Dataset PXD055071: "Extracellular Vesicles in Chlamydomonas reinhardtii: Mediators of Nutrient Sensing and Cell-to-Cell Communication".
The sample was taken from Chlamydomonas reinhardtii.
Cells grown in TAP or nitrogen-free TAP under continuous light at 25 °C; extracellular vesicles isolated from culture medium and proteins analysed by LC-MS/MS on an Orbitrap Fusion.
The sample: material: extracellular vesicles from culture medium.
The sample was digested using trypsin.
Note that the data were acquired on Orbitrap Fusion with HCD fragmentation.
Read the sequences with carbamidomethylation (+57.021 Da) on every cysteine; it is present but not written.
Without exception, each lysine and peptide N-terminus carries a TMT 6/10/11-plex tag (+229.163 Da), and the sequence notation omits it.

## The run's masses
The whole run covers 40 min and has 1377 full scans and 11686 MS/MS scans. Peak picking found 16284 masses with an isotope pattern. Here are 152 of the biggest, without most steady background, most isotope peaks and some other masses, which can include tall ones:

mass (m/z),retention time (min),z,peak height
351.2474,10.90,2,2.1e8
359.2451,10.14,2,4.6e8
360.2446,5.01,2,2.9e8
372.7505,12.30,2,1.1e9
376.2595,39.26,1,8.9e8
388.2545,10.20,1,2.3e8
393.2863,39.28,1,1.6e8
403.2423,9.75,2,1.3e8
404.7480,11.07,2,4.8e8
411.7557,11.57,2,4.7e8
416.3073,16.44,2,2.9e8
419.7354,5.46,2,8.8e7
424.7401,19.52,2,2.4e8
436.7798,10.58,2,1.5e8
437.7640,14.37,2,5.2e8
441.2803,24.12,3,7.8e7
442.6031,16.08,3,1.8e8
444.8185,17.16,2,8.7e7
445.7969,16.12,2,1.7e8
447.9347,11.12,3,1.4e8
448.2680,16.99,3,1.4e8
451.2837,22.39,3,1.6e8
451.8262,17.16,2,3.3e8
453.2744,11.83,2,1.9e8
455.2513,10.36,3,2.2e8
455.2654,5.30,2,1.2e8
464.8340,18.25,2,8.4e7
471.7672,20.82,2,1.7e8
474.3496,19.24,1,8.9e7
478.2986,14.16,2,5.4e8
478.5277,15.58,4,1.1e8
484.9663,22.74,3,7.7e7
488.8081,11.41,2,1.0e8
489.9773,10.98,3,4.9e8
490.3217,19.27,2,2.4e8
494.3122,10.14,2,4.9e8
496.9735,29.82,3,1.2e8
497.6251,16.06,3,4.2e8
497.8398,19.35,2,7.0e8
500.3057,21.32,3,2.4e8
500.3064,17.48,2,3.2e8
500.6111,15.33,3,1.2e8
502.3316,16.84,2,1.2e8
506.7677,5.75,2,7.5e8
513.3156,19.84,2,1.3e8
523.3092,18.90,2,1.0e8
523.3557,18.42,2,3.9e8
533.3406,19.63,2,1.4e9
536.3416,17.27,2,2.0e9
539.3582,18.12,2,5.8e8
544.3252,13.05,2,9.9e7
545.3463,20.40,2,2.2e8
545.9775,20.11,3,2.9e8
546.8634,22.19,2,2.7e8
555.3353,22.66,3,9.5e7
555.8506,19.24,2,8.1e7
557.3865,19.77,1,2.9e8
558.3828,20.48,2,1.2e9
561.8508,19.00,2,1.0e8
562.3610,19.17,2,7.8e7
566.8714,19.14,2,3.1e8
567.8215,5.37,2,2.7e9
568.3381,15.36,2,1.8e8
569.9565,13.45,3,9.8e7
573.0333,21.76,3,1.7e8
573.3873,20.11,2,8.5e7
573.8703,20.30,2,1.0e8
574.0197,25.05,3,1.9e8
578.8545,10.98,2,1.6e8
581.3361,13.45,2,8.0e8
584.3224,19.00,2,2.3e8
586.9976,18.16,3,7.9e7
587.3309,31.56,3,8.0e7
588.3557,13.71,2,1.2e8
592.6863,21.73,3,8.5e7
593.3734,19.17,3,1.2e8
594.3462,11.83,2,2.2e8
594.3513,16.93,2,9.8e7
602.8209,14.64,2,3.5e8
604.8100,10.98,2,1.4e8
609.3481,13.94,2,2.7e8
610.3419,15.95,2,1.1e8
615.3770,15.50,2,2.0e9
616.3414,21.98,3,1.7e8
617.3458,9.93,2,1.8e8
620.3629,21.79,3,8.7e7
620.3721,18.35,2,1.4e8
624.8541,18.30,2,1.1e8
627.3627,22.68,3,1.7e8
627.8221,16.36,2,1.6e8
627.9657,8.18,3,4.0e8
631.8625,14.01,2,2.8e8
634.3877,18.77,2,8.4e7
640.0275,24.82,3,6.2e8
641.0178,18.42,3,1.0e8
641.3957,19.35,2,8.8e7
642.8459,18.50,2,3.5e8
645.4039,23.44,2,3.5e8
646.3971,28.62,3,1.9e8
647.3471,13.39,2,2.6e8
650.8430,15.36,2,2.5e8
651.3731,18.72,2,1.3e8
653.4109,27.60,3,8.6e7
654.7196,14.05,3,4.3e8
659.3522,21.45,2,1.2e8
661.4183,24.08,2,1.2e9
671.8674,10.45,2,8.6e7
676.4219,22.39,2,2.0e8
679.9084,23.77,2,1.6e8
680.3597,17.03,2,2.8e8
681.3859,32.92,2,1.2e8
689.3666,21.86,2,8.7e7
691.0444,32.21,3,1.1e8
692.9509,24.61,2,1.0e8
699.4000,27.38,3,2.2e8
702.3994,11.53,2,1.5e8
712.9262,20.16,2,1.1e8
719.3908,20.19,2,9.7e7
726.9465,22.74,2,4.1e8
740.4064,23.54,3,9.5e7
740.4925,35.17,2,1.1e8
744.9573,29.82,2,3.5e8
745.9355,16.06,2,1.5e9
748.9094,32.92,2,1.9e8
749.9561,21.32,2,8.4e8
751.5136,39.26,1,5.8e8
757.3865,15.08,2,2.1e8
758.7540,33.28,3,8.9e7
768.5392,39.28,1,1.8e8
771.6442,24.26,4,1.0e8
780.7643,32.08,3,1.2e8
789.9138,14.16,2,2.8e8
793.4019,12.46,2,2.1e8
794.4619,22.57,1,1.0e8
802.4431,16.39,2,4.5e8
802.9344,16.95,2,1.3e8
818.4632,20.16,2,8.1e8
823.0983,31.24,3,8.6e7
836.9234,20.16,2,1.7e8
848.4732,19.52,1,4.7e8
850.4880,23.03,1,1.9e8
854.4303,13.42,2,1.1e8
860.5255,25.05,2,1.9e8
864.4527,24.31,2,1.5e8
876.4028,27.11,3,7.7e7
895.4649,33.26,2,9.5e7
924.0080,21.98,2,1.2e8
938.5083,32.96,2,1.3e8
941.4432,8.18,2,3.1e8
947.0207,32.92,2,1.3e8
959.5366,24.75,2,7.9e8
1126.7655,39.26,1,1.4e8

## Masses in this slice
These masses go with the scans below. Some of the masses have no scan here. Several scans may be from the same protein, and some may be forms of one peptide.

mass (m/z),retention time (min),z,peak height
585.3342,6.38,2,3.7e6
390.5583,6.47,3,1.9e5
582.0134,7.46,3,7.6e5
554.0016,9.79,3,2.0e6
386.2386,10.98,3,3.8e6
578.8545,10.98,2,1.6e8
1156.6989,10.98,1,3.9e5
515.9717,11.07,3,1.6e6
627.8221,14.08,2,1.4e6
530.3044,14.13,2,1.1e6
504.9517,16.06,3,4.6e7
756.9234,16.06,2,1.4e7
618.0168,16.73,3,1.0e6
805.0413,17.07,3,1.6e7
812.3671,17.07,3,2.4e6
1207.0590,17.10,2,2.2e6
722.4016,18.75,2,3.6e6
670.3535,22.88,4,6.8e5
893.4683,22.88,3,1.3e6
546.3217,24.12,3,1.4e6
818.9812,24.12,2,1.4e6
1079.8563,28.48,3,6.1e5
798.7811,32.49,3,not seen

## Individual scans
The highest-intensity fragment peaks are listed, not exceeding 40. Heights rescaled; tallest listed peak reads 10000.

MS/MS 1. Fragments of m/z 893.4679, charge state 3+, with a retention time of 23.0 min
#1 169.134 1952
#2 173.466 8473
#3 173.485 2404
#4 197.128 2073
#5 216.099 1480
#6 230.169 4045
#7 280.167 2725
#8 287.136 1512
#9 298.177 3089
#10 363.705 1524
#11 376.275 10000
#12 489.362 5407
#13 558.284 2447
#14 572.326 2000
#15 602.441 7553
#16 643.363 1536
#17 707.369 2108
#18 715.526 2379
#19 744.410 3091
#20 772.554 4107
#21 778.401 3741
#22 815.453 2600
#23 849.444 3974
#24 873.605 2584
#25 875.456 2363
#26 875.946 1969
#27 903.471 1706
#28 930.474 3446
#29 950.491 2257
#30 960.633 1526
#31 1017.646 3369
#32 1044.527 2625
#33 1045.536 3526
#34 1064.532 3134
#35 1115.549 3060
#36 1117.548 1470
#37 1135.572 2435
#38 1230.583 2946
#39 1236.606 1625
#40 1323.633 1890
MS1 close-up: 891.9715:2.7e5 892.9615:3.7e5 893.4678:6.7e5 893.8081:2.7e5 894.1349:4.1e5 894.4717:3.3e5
Explained peaks:
- 230.169: tag ion
- 376.275: y1
- 489.362: y2
- 572.326: b4
- 602.441: y3
- 643.363: b5
- 715.526: y4
- 744.410: b6
- 772.554: y5
- 815.453: b7
- 873.605: y6
- 930.474: b8
- 960.633: y7
- 1017.646: y8
- 1044.527: b9
- 1045.536: y19-NH3^2+
- 1115.549: b10
- 1230.583: b11
Possible identities:
1) AGVDATADNADTSDQGSTGIILK (near certain, 99%)

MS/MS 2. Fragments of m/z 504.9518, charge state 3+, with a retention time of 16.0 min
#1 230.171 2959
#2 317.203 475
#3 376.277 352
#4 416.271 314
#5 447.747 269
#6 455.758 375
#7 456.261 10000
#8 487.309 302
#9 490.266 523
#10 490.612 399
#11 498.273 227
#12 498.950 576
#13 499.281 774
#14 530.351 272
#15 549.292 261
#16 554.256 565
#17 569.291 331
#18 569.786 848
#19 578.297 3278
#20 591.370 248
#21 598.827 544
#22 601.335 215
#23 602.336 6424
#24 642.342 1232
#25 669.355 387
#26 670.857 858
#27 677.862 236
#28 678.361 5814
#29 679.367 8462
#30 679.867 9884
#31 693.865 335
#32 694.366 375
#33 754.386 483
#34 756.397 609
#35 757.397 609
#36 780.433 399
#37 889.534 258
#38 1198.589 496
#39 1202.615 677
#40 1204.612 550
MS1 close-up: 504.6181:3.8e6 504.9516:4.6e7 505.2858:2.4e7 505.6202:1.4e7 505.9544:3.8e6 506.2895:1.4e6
Explained peaks:
- 230.171: tag ion
- 317.203: b1
- 376.277: y1
- 416.271: b2
- 487.309: b3
- 498.950: precursor-H2O^3+
- 499.281: precursor-NH3^3+
- 549.292: y8^2+
- 591.370: y3
- 598.827: y9^2+
- 889.534: y6
Possible identities:
1) SVADLANTNK with a sodium ion in place of a proton (+21.982 Da); the site is not settled (toss-up, 40%)

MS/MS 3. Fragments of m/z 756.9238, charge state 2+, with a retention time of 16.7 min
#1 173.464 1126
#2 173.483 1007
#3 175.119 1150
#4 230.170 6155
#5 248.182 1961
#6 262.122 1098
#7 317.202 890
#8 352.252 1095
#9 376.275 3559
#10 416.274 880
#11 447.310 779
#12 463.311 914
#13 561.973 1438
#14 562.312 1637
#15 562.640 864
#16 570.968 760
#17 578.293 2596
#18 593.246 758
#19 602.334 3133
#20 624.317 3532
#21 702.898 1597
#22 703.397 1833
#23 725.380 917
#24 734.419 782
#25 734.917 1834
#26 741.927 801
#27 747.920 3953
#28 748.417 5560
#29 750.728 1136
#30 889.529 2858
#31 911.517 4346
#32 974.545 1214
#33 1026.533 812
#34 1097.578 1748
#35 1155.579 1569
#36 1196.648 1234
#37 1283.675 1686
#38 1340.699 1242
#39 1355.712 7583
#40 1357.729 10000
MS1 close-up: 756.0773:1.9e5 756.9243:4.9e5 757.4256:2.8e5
Explained peaks:
- 230.170: tag ion
- 317.202: b1
- 376.275: y1
- 416.274: b2
- 624.317: b4
- 747.920: precursor-H2O^2+
- 748.417: precursor-NH3^2+
- 889.529: y6
- 1026.533: y7
- 1097.578: y8
- 1196.648: y9
Possible identities:
1) SVADLANTNK, carrying a sodium ion in place of a proton (+21.982 Da) at an undetermined site (very likely, 90%)

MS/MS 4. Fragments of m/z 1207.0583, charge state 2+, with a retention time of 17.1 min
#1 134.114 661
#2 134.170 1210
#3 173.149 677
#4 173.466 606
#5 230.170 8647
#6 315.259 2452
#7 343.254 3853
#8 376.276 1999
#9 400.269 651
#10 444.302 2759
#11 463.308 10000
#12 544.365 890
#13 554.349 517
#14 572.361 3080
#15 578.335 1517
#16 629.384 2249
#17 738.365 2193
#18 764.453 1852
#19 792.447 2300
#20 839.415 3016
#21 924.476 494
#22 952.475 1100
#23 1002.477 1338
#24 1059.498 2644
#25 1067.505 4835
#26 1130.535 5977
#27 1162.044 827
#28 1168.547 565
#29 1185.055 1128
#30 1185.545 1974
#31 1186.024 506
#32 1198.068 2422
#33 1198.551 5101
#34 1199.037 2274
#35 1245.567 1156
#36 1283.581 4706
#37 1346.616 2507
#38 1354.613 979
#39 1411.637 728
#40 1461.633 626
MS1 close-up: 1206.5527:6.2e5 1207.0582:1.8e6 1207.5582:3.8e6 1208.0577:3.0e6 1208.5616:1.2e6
Explained peaks:
- 230.170: tag ion
- 315.259: a1
- 343.254: b1
- 376.276: y1
- 444.302: b2
- 463.308: y2
- 544.365: a3
- 554.349: b3-H2O
- 572.361: b3
- 578.335: y3
- 629.384: b4
- 738.365: y4
- 764.453: a5
- 792.447: b5
- 839.415: y5
- 924.476: a6
- 952.475: b6
- 1002.477: y6
- 1059.498: y7
- 1067.505: b7
- 1130.535: y8
- 1168.547: b8
- 1198.551: precursor-NH3^2+
- 1245.567: y9
- 1283.581: b9
- 1346.616: y10
- 1354.613: b10
- 1411.637: b11
- 1461.633: y11
Possible identities:
1) LTQGYCDTDAGYTCDSK (near certain, 99%)

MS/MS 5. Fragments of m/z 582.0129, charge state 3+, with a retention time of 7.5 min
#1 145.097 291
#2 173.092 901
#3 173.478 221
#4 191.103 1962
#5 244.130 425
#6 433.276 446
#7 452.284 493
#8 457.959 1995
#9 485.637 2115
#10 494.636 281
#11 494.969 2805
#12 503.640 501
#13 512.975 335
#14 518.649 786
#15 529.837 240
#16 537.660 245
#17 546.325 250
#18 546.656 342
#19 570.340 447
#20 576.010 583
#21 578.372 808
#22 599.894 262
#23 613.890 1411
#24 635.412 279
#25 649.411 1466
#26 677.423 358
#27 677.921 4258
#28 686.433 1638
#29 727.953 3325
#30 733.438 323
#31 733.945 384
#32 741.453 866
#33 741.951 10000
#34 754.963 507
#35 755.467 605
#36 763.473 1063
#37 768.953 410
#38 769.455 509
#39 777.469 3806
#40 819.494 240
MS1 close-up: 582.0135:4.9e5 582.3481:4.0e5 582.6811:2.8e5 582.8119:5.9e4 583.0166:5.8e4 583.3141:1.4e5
Explained peaks:
- 173.092: y2-H2O
- 191.103: y2
- 244.130: y3-H2O
- 576.010: precursor-H2O^3+
- 578.372: b6^2+
- 613.890: b7^2+
- 649.411: b8^2+
- 677.921: b9^2+
- 733.438: b10-NH3^2+
- 733.945: b10-NH3^2+ isotope
- 741.951: b10^2+
- 768.953: b11-NH3^2+
- 769.455: b11-NH3^2+ isotope
- 777.469: b11^2+
Possible identities:
1) RKQNVAAAGQATA (very likely, 95%)

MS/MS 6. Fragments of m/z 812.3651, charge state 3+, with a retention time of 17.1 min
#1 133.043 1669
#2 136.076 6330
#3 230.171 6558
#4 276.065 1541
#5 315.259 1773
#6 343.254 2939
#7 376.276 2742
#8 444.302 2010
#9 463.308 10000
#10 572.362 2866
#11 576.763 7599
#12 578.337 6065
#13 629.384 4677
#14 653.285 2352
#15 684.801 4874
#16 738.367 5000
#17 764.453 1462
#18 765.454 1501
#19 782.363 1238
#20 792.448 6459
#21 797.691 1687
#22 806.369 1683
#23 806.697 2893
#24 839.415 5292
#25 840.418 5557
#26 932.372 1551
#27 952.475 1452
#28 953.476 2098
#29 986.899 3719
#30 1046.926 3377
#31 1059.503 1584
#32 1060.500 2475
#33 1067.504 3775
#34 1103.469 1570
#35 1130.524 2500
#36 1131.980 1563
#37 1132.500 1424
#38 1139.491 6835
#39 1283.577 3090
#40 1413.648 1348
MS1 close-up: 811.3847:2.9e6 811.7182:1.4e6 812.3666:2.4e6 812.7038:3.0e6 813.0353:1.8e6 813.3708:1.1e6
Explained peaks: none made
Possible identities: no reliable match

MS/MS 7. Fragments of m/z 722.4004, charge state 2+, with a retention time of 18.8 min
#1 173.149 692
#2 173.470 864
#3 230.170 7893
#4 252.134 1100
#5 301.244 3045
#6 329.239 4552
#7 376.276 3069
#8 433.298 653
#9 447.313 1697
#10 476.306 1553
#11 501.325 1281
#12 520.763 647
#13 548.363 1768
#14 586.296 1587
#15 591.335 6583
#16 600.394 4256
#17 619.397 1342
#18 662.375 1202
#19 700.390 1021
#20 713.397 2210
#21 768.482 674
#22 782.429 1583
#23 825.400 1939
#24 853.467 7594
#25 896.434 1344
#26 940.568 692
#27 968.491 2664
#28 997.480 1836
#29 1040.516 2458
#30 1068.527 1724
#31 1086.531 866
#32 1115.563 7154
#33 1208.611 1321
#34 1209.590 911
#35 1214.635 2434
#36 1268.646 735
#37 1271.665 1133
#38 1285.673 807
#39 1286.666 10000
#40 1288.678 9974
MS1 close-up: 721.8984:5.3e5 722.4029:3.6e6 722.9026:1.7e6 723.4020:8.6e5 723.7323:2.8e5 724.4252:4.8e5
Explained peaks:
- 230.170: tag ion
- 301.244: a1
- 329.239: b1
- 376.276: y1
- 447.313: y2
- 476.306: b2
- 548.363: y3
- 591.335: b3
- 619.397: y4
- 662.375: b4
- 713.397: precursor-H2O^2+
- 782.429: y5
- 825.400: b5
- 853.467: y6
- 896.434: b6
- 968.491: y7
- 997.480: b7
- 1068.527: b8
- 1115.563: y8
Possible identities:
1) VFDAM(+31.99)ATAK (very likely, 90%)

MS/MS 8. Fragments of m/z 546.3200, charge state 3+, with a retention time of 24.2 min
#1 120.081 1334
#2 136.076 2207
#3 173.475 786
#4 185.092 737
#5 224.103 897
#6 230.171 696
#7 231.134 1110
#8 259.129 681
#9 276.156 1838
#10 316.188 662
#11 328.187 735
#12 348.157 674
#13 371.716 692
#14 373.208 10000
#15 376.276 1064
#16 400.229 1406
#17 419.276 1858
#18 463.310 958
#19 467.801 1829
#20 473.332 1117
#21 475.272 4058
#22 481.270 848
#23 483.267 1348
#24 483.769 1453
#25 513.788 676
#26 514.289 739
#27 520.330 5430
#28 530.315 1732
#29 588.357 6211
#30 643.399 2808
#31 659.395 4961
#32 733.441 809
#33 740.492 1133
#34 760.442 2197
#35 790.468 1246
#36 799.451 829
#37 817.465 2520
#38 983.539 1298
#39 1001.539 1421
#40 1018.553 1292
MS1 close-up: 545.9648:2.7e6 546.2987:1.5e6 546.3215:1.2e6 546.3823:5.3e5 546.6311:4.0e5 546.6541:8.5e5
Explained peaks:
- 120.081: imm(F)
- 230.171: tag ion
- 376.276: y1
- 463.310: y2
- 520.330: y3
- 530.315: b3
- 643.399: b4
- 659.395: y5-NH3
- 733.441: y6
- 790.468: b5
- 1018.553: b8
Possible identities:
1) SVNLFNGGVGSK (near certain, 99%)

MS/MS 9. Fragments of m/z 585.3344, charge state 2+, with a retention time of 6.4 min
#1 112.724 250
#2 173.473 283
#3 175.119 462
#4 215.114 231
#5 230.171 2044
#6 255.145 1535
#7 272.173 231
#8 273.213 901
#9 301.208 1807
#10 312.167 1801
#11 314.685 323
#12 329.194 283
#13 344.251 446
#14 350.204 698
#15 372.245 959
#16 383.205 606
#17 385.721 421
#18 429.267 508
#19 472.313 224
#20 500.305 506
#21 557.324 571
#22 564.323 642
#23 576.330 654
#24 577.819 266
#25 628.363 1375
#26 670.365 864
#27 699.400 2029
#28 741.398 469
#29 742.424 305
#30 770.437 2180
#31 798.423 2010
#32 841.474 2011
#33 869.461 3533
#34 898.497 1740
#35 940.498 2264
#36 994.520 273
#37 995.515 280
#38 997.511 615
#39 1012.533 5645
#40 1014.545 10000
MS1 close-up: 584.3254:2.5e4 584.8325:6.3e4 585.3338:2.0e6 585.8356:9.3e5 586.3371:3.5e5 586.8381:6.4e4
Explained peaks:
- 175.119: y1
- 230.171: tag ion
- 255.145: y2-NH3
- 272.173: y2
- 273.213: a1
- 301.208: b1
- 312.167: y3-NH3
- 329.194: y3
- 344.251: a2
- 372.245: b2
- 383.205: y4-NH3
- 429.267: b3
- 500.305: b4
- 557.324: b5
- 576.330: precursor-H2O^2+
- 628.363: b6
- 670.365: y8
- 699.400: b7
- 741.398: y9
- 770.437: b8
- 798.423: y10
- 841.474: b9
- 869.461: y11
- 898.497: b10
Possible identities:
1) AAGAGAAAAGPR (near certain, 99%)

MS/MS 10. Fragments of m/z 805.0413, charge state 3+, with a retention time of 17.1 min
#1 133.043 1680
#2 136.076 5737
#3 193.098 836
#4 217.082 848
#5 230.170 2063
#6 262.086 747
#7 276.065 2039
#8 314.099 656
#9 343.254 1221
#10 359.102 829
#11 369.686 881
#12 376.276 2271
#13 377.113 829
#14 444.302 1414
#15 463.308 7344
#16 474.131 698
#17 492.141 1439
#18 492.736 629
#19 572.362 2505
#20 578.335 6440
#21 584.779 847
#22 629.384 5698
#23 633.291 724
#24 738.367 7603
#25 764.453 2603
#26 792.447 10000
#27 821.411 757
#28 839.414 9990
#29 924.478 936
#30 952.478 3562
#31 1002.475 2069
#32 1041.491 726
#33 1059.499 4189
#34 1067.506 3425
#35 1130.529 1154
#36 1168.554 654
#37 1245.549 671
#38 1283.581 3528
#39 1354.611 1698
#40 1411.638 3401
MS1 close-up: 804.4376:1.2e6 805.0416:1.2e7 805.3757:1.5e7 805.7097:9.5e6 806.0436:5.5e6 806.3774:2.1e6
The same neutral mass as scan 4, in a different charge state and at about the same time. Recurring here: scan 4's y1, y2, y3, y4, y5, y6, y7 and y8.
Explained peaks:
- 133.043: imm(C(cam))
- 136.076: imm(Y)
- 217.082: int(DT)
- 230.170: tag ion
- 262.086: int(TC)
- 276.065: int(CD)
- 343.254: b1
- 359.102: int(CDT-H2O)
- 369.686: y4^2+
- 376.276: y1
- 377.113: int(CDT)
- 444.302: b2
- 463.308: y2
- 492.141: int(CDTD)
- 492.736: y6-H2O^2+
- 572.362: b3
- 578.335: y3
- 629.384: b4
- 738.367: y4
- 764.453: a5
- 792.447: b5
- 821.411: y5-H2O
- 839.414: y5
- 924.478: a6
- 952.478: b6
- 1002.475: y6
- 1041.491: y7-H2O
- 1059.499: y7
- 1067.506: b7
- 1130.529: y8
- 1168.554: b8
- 1283.581: b9
- 1354.611: b10
- 1411.638: b11
Possible identities:
1) LTQGYCDTDAGYTCDSK (near certain, 99%)

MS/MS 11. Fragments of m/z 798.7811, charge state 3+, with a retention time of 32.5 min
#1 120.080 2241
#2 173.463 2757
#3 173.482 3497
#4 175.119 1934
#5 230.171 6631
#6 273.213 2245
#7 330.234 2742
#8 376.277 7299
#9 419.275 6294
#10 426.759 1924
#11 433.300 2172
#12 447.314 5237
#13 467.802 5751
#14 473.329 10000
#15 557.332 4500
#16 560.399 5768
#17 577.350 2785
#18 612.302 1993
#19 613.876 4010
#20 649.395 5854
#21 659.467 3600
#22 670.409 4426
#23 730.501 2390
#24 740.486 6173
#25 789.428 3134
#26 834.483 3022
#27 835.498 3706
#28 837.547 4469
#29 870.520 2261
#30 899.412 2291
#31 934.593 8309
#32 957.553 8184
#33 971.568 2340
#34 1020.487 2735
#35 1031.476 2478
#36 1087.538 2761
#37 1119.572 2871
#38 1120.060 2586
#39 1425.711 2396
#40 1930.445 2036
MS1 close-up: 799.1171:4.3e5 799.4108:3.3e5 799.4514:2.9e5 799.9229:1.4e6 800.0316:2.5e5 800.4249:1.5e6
Explained peaks:
- 120.080: imm(F)
- 230.171: tag ion
- 330.234: y4^2+
- 376.277: y1
- 447.314: y2
- 560.399: y3
- 659.467: y4
- 670.409: b5
- 730.501: y5
- 870.520: b7
- 971.568: b8
Possible identities:
1) GGNLVSLTSFEENSAVIAK (very likely, 90%)

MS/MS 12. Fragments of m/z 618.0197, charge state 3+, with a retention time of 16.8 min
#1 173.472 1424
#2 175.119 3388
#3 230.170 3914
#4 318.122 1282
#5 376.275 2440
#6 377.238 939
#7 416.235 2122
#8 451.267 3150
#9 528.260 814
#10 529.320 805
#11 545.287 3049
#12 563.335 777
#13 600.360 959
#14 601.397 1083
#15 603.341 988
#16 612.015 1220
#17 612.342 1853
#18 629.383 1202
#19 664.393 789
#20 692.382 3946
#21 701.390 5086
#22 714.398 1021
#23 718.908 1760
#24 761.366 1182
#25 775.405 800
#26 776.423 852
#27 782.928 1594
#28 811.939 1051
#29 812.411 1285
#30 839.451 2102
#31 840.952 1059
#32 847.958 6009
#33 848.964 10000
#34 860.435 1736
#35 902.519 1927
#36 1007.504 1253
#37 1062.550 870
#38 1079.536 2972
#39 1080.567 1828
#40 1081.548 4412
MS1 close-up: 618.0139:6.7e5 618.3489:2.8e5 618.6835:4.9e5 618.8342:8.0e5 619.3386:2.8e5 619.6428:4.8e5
Explained peaks:
- 175.119: y1
- 230.170: tag ion
- 416.235: b2
- 451.267: y3
- 529.320: b3
- 600.360: b4
- 612.015: precursor-H2O^3+
- 612.342: precursor-NH3^3+
- 692.382: b9-H2O^2+
- 701.390: b9^2+
- 714.398: b5
- 718.908: y10^2+
- 776.423: y11^2+
- 782.928: b10^2+
Possible identities:
1) ADLANTNKDYLR (near certain, 99%)

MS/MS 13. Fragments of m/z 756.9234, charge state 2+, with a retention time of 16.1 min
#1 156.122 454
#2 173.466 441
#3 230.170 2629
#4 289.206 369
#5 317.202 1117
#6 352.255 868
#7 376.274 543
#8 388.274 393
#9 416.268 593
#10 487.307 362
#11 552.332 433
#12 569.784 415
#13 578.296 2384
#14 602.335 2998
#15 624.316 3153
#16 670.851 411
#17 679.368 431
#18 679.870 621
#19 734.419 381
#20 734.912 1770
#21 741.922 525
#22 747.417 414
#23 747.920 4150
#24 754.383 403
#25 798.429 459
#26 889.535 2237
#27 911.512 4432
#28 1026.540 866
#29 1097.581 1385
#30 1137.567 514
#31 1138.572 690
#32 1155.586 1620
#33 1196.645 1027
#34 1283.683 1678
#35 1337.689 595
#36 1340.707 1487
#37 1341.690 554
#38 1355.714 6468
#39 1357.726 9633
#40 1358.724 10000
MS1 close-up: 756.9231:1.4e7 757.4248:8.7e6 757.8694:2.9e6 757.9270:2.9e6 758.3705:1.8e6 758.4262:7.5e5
Same precursor as scan 3. Recurring here: that scan's b1, b2, b4, y1, y6, y7, y8 and y9.
Explained peaks:
- 230.170: tag ion
- 289.206: a1
- 317.202: b1
- 376.274: y1
- 388.274: a2
- 416.268: b2
- 487.307: b3
- 624.316: b4
- 747.920: precursor-H2O^2+
- 889.535: y6
- 1026.540: y7
- 1097.581: y8
- 1137.567: b9
- 1138.572: b9 isotope
- 1196.645: y9
Possible identities:
1) SVADLANTNK plus a sodium ion in place of a proton (+21.982 Da), site not determined (very likely, 90%)

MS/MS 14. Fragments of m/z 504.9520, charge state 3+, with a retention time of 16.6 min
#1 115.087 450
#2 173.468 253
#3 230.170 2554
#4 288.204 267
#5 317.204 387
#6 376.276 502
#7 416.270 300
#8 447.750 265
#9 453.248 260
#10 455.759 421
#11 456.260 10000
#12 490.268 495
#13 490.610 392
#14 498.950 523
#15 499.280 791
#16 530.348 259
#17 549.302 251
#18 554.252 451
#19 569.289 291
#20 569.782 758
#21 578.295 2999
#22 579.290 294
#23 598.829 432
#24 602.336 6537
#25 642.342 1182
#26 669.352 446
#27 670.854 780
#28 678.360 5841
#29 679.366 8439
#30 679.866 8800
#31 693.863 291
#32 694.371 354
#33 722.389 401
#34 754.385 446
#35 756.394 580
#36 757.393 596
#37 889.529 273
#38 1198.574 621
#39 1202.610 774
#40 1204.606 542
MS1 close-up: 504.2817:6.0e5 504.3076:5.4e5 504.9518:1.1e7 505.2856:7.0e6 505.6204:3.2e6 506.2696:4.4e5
Explained peaks: none made
Possible identities: unknown

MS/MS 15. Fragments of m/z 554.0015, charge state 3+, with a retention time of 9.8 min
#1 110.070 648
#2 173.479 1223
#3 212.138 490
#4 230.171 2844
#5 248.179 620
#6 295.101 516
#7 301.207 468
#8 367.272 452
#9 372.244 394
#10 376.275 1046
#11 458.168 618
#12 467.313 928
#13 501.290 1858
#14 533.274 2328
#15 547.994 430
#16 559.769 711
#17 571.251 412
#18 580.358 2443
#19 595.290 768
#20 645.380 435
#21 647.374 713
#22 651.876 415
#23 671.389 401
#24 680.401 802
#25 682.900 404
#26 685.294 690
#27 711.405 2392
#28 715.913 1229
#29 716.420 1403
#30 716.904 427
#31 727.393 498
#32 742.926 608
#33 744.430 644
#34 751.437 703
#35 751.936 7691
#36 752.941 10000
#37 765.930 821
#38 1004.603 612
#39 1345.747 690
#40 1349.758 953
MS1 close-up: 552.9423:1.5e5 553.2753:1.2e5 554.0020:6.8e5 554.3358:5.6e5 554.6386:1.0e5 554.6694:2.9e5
Explained peaks:
- 230.171: tag ion
- 301.207: b1
- 367.272: y2^2+
- 372.244: b2
- 376.275: y1
- 467.313: y4^2+
- 501.290: b3
- 547.994: precursor-H2O^3+
- 580.358: y6^2+
- 671.389: y8-H2O^2+
- 680.401: y8^2+
- 727.393: b5
Possible identities:
1) AAEPEAEKK (near certain, 99%)

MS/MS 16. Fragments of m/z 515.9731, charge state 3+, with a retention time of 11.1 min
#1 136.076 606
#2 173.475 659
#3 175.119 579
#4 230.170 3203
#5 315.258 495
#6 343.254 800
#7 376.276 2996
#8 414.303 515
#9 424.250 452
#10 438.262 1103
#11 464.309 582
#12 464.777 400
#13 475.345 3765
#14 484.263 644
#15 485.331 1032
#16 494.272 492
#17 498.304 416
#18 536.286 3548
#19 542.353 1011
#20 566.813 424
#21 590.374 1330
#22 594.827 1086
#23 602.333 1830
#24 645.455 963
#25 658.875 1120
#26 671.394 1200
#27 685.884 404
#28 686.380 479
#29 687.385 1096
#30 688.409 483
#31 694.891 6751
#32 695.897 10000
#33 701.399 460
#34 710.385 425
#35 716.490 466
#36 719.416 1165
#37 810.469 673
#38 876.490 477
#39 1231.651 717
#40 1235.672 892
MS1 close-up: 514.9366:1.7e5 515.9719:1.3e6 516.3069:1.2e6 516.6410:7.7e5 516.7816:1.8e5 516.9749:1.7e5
Explained peaks:
- 230.170: tag ion
- 315.258: a1
- 343.254: b1
- 376.276: y1
- 438.262: y5^2+
- 475.345: y2
- 485.331: b3
- 494.272: y6-NH3^2+
- 536.286: b8^2+
- 542.353: b4
- 566.813: y8^2+
- 590.374: y3
- 602.333: y9^2+
- 671.394: b5
- 701.399: y4-H2O
- 719.416: y4
- 810.469: b6-NH3
Possible identities:
1) IAAGEREDVK (near certain, 99%)

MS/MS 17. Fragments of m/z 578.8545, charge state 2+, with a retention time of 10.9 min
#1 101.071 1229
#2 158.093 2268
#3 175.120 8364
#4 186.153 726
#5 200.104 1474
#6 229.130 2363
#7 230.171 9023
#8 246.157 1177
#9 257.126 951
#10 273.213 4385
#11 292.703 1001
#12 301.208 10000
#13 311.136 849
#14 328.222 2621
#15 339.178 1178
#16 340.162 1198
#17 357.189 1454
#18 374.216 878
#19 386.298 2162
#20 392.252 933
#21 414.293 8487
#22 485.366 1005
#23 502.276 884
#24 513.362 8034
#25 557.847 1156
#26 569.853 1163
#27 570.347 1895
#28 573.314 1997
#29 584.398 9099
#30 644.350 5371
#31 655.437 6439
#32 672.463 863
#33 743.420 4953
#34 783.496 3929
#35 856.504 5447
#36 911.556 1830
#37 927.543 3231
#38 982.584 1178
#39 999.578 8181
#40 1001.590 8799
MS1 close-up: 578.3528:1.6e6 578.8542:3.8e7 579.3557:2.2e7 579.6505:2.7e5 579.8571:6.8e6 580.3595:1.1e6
Explained peaks:
- 101.071: imm(Q)
- 158.093: y1-NH3
- 175.120: y1
- 200.104: int(AQ)
- 229.130: y2-NH3
- 230.171: tag ion
- 246.157: y2
- 257.126: int(QQ)
- 273.213: a1
- 301.208: b1
- 357.189: y3-NH3
- 374.216: y3
- 386.298: a2
- 414.293: b2
- 485.366: a3
- 502.276: y4
- 513.362: b3
- 569.853: precursor-H2O^2+
- 570.347: precursor-NH3^2+
- 573.314: y5
- 584.398: b4
- 644.350: y6
- 655.437: b5
- 743.420: y7
- 783.496: b6
- 856.504: y8
- 911.556: b7
- 982.584: b8
Possible identities:
1) ALVAAQQAR (near certain, 99%)

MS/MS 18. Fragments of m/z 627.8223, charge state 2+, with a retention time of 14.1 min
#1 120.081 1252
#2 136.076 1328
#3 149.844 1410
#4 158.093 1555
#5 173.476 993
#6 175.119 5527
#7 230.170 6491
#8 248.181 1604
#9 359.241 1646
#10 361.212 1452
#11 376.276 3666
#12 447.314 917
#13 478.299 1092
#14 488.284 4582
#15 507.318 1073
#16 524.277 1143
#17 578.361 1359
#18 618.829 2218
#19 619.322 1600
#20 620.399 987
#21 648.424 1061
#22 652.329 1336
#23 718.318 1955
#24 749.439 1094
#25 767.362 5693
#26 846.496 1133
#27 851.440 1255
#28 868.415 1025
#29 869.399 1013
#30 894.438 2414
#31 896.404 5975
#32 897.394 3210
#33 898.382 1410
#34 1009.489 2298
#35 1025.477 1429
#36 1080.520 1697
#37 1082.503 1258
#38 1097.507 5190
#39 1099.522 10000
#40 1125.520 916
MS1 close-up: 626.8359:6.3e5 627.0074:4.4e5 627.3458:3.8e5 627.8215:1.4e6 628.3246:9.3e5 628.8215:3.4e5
Explained peaks:
- 136.076: imm(Y)
- 158.093: y1-NH3
- 175.119: y1
- 230.170: tag ion
- 359.241: y3
- 361.212: b1
- 488.284: y4
- 524.277: b2
- 652.329: b3
- 767.362: b4
- 868.415: a5
- 894.438: y7
- 896.404: b5
- 1009.489: b6
- 1080.520: b7
Possible identities:
1) MYQDELAR (near certain, 99%)

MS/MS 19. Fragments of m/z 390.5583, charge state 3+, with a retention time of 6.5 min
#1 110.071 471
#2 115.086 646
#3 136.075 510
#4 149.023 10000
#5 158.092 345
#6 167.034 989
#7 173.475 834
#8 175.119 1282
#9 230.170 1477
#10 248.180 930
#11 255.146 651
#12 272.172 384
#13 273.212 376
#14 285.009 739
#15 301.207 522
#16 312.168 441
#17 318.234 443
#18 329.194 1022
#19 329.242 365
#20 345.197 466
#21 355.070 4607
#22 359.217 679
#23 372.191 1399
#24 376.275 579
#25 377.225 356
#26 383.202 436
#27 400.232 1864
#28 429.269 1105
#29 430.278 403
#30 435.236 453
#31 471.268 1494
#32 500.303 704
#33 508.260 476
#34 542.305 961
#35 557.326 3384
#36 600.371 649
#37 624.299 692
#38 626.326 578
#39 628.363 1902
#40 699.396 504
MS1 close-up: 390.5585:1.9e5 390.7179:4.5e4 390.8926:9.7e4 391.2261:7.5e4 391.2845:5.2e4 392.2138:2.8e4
Same neutral mass as scan 9, in a different charge state and at about the same time. Shared peaks include scan 9's b3, b4, b5, b6, b7, y1, y2 and y3.
Explained peaks:
- 158.092: y1-NH3
- 175.119: y1
- 230.170: tag ion
- 255.146: y2-NH3
- 272.172: y2
- 273.212: a1
- 301.207: b1
- 312.168: y3-NH3
- 329.194: y3
- 383.202: y4-NH3
- 400.232: y4
- 429.269: b3
- 435.236: y11^2+
- 471.268: y5
- 500.303: b4
- 542.305: y6
- 557.326: b5
- 600.371: a6
- 628.363: b6
- 699.396: b7
Possible identities:
1) AAGAGAAAAGPR (near certain, 99%)

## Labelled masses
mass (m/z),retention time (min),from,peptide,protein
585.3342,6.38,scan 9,AAGAGAAAAGPR,TRAF3-interacting protein 1 (A8JBY2)
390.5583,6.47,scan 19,AAGAGAAAAGPR,TRAF3-interacting protein 1 (A8JBY2)
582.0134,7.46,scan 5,RKQNVAAAGQATA,Uncharacterized protein (A0A2K3DCH9)
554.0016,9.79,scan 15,AAEPEAEKK,TRAF3-interacting protein 1 (A8JBY2)
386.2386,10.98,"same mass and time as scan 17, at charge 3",ALVAAQQAR,Uncharacterized protein (A0A2K3DCH9)
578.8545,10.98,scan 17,ALVAAQQAR,Uncharacterized protein (A0A2K3DCH9)
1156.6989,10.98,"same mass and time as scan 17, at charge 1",ALVAAQQAR,Uncharacterized protein (A0A2K3DCH9)
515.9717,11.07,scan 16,IAAGEREDVK,ABC transporter domain-containing protein (A0A2K3CXR7)
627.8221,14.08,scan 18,MYQDELAR,TRAF3-interacting protein 1 (A8JBY2)
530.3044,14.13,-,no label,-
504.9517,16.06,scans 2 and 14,SVADLANTNK with a sodium ion in place of a proton (+21.982 Da) (unlocalised) (only a guess),"Uncharacterized protein (A0A2K3DCH9), if the peptide is right"
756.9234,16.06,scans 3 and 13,"SVADLANTNK, carrying a sodium ion in place of a proton (+21.982 Da) at an undetermined site",Uncharacterized protein (A0A2K3DCH9)
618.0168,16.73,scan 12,ADLANTNKDYLR,Uncharacterized protein (A0A2K3DCH9)
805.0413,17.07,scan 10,LTQGYCDTDAGYTCDSK,ABC transporter domain-containing protein (A0A2K3CXR7)
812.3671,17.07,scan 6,no label,-
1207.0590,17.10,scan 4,LTQGYCDTDAGYTCDSK,ABC transporter domain-containing protein (A0A2K3CXR7)
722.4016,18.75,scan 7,VFDAM(+31.99)ATAK,ABC transporter domain-containing protein (A0A2K3CXR7)
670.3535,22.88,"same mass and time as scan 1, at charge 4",AGVDATADNADTSDQGSTGIILK,TRAF3-interacting protein 1 (A8JBY2)
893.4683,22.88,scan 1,AGVDATADNADTSDQGSTGIILK,TRAF3-interacting protein 1 (A8JBY2)
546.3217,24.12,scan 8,SVNLFNGGVGSK,ABC transporter domain-containing protein (A0A2K3CXR7)
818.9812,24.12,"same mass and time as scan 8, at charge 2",SVNLFNGGVGSK,ABC transporter domain-containing protein (A0A2K3CXR7)
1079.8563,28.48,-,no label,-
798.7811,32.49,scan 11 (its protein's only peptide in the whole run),GGNLVSLTSFEENSAVIAK,C-type lectin domain-containing protein (A0A2K3DW16) (rests on one peptide)

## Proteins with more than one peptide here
- Scans 1, 9, 15, 18 and 19: 4 peptides of TRAF3-interacting protein 1 (CHLRE_11g467739v5, A8JBY2). These scans cover residues 176-184, 362-384, 390-401 and 449-456 of its 510 residues.
- Scans 3, 5, 12, 13 and 17: 4 peptides of Uncharacterized protein (CHLRE_09g392867v5, A0A2K3DCH9). These scans cover residues 4084-4097, 4246-4254 and 4377-4389 of its 4389 residues. Scan 2 may belong here too.
- Scans 4, 7, 8, 10 and 16: 4 peptides of ABC transporter domain-containing protein (CHLRE_14g618400v5, A0A2K3CXR7). These scans cover residues 77-93, 685-694, 836-847 and 994-1002 of its 1034 residues.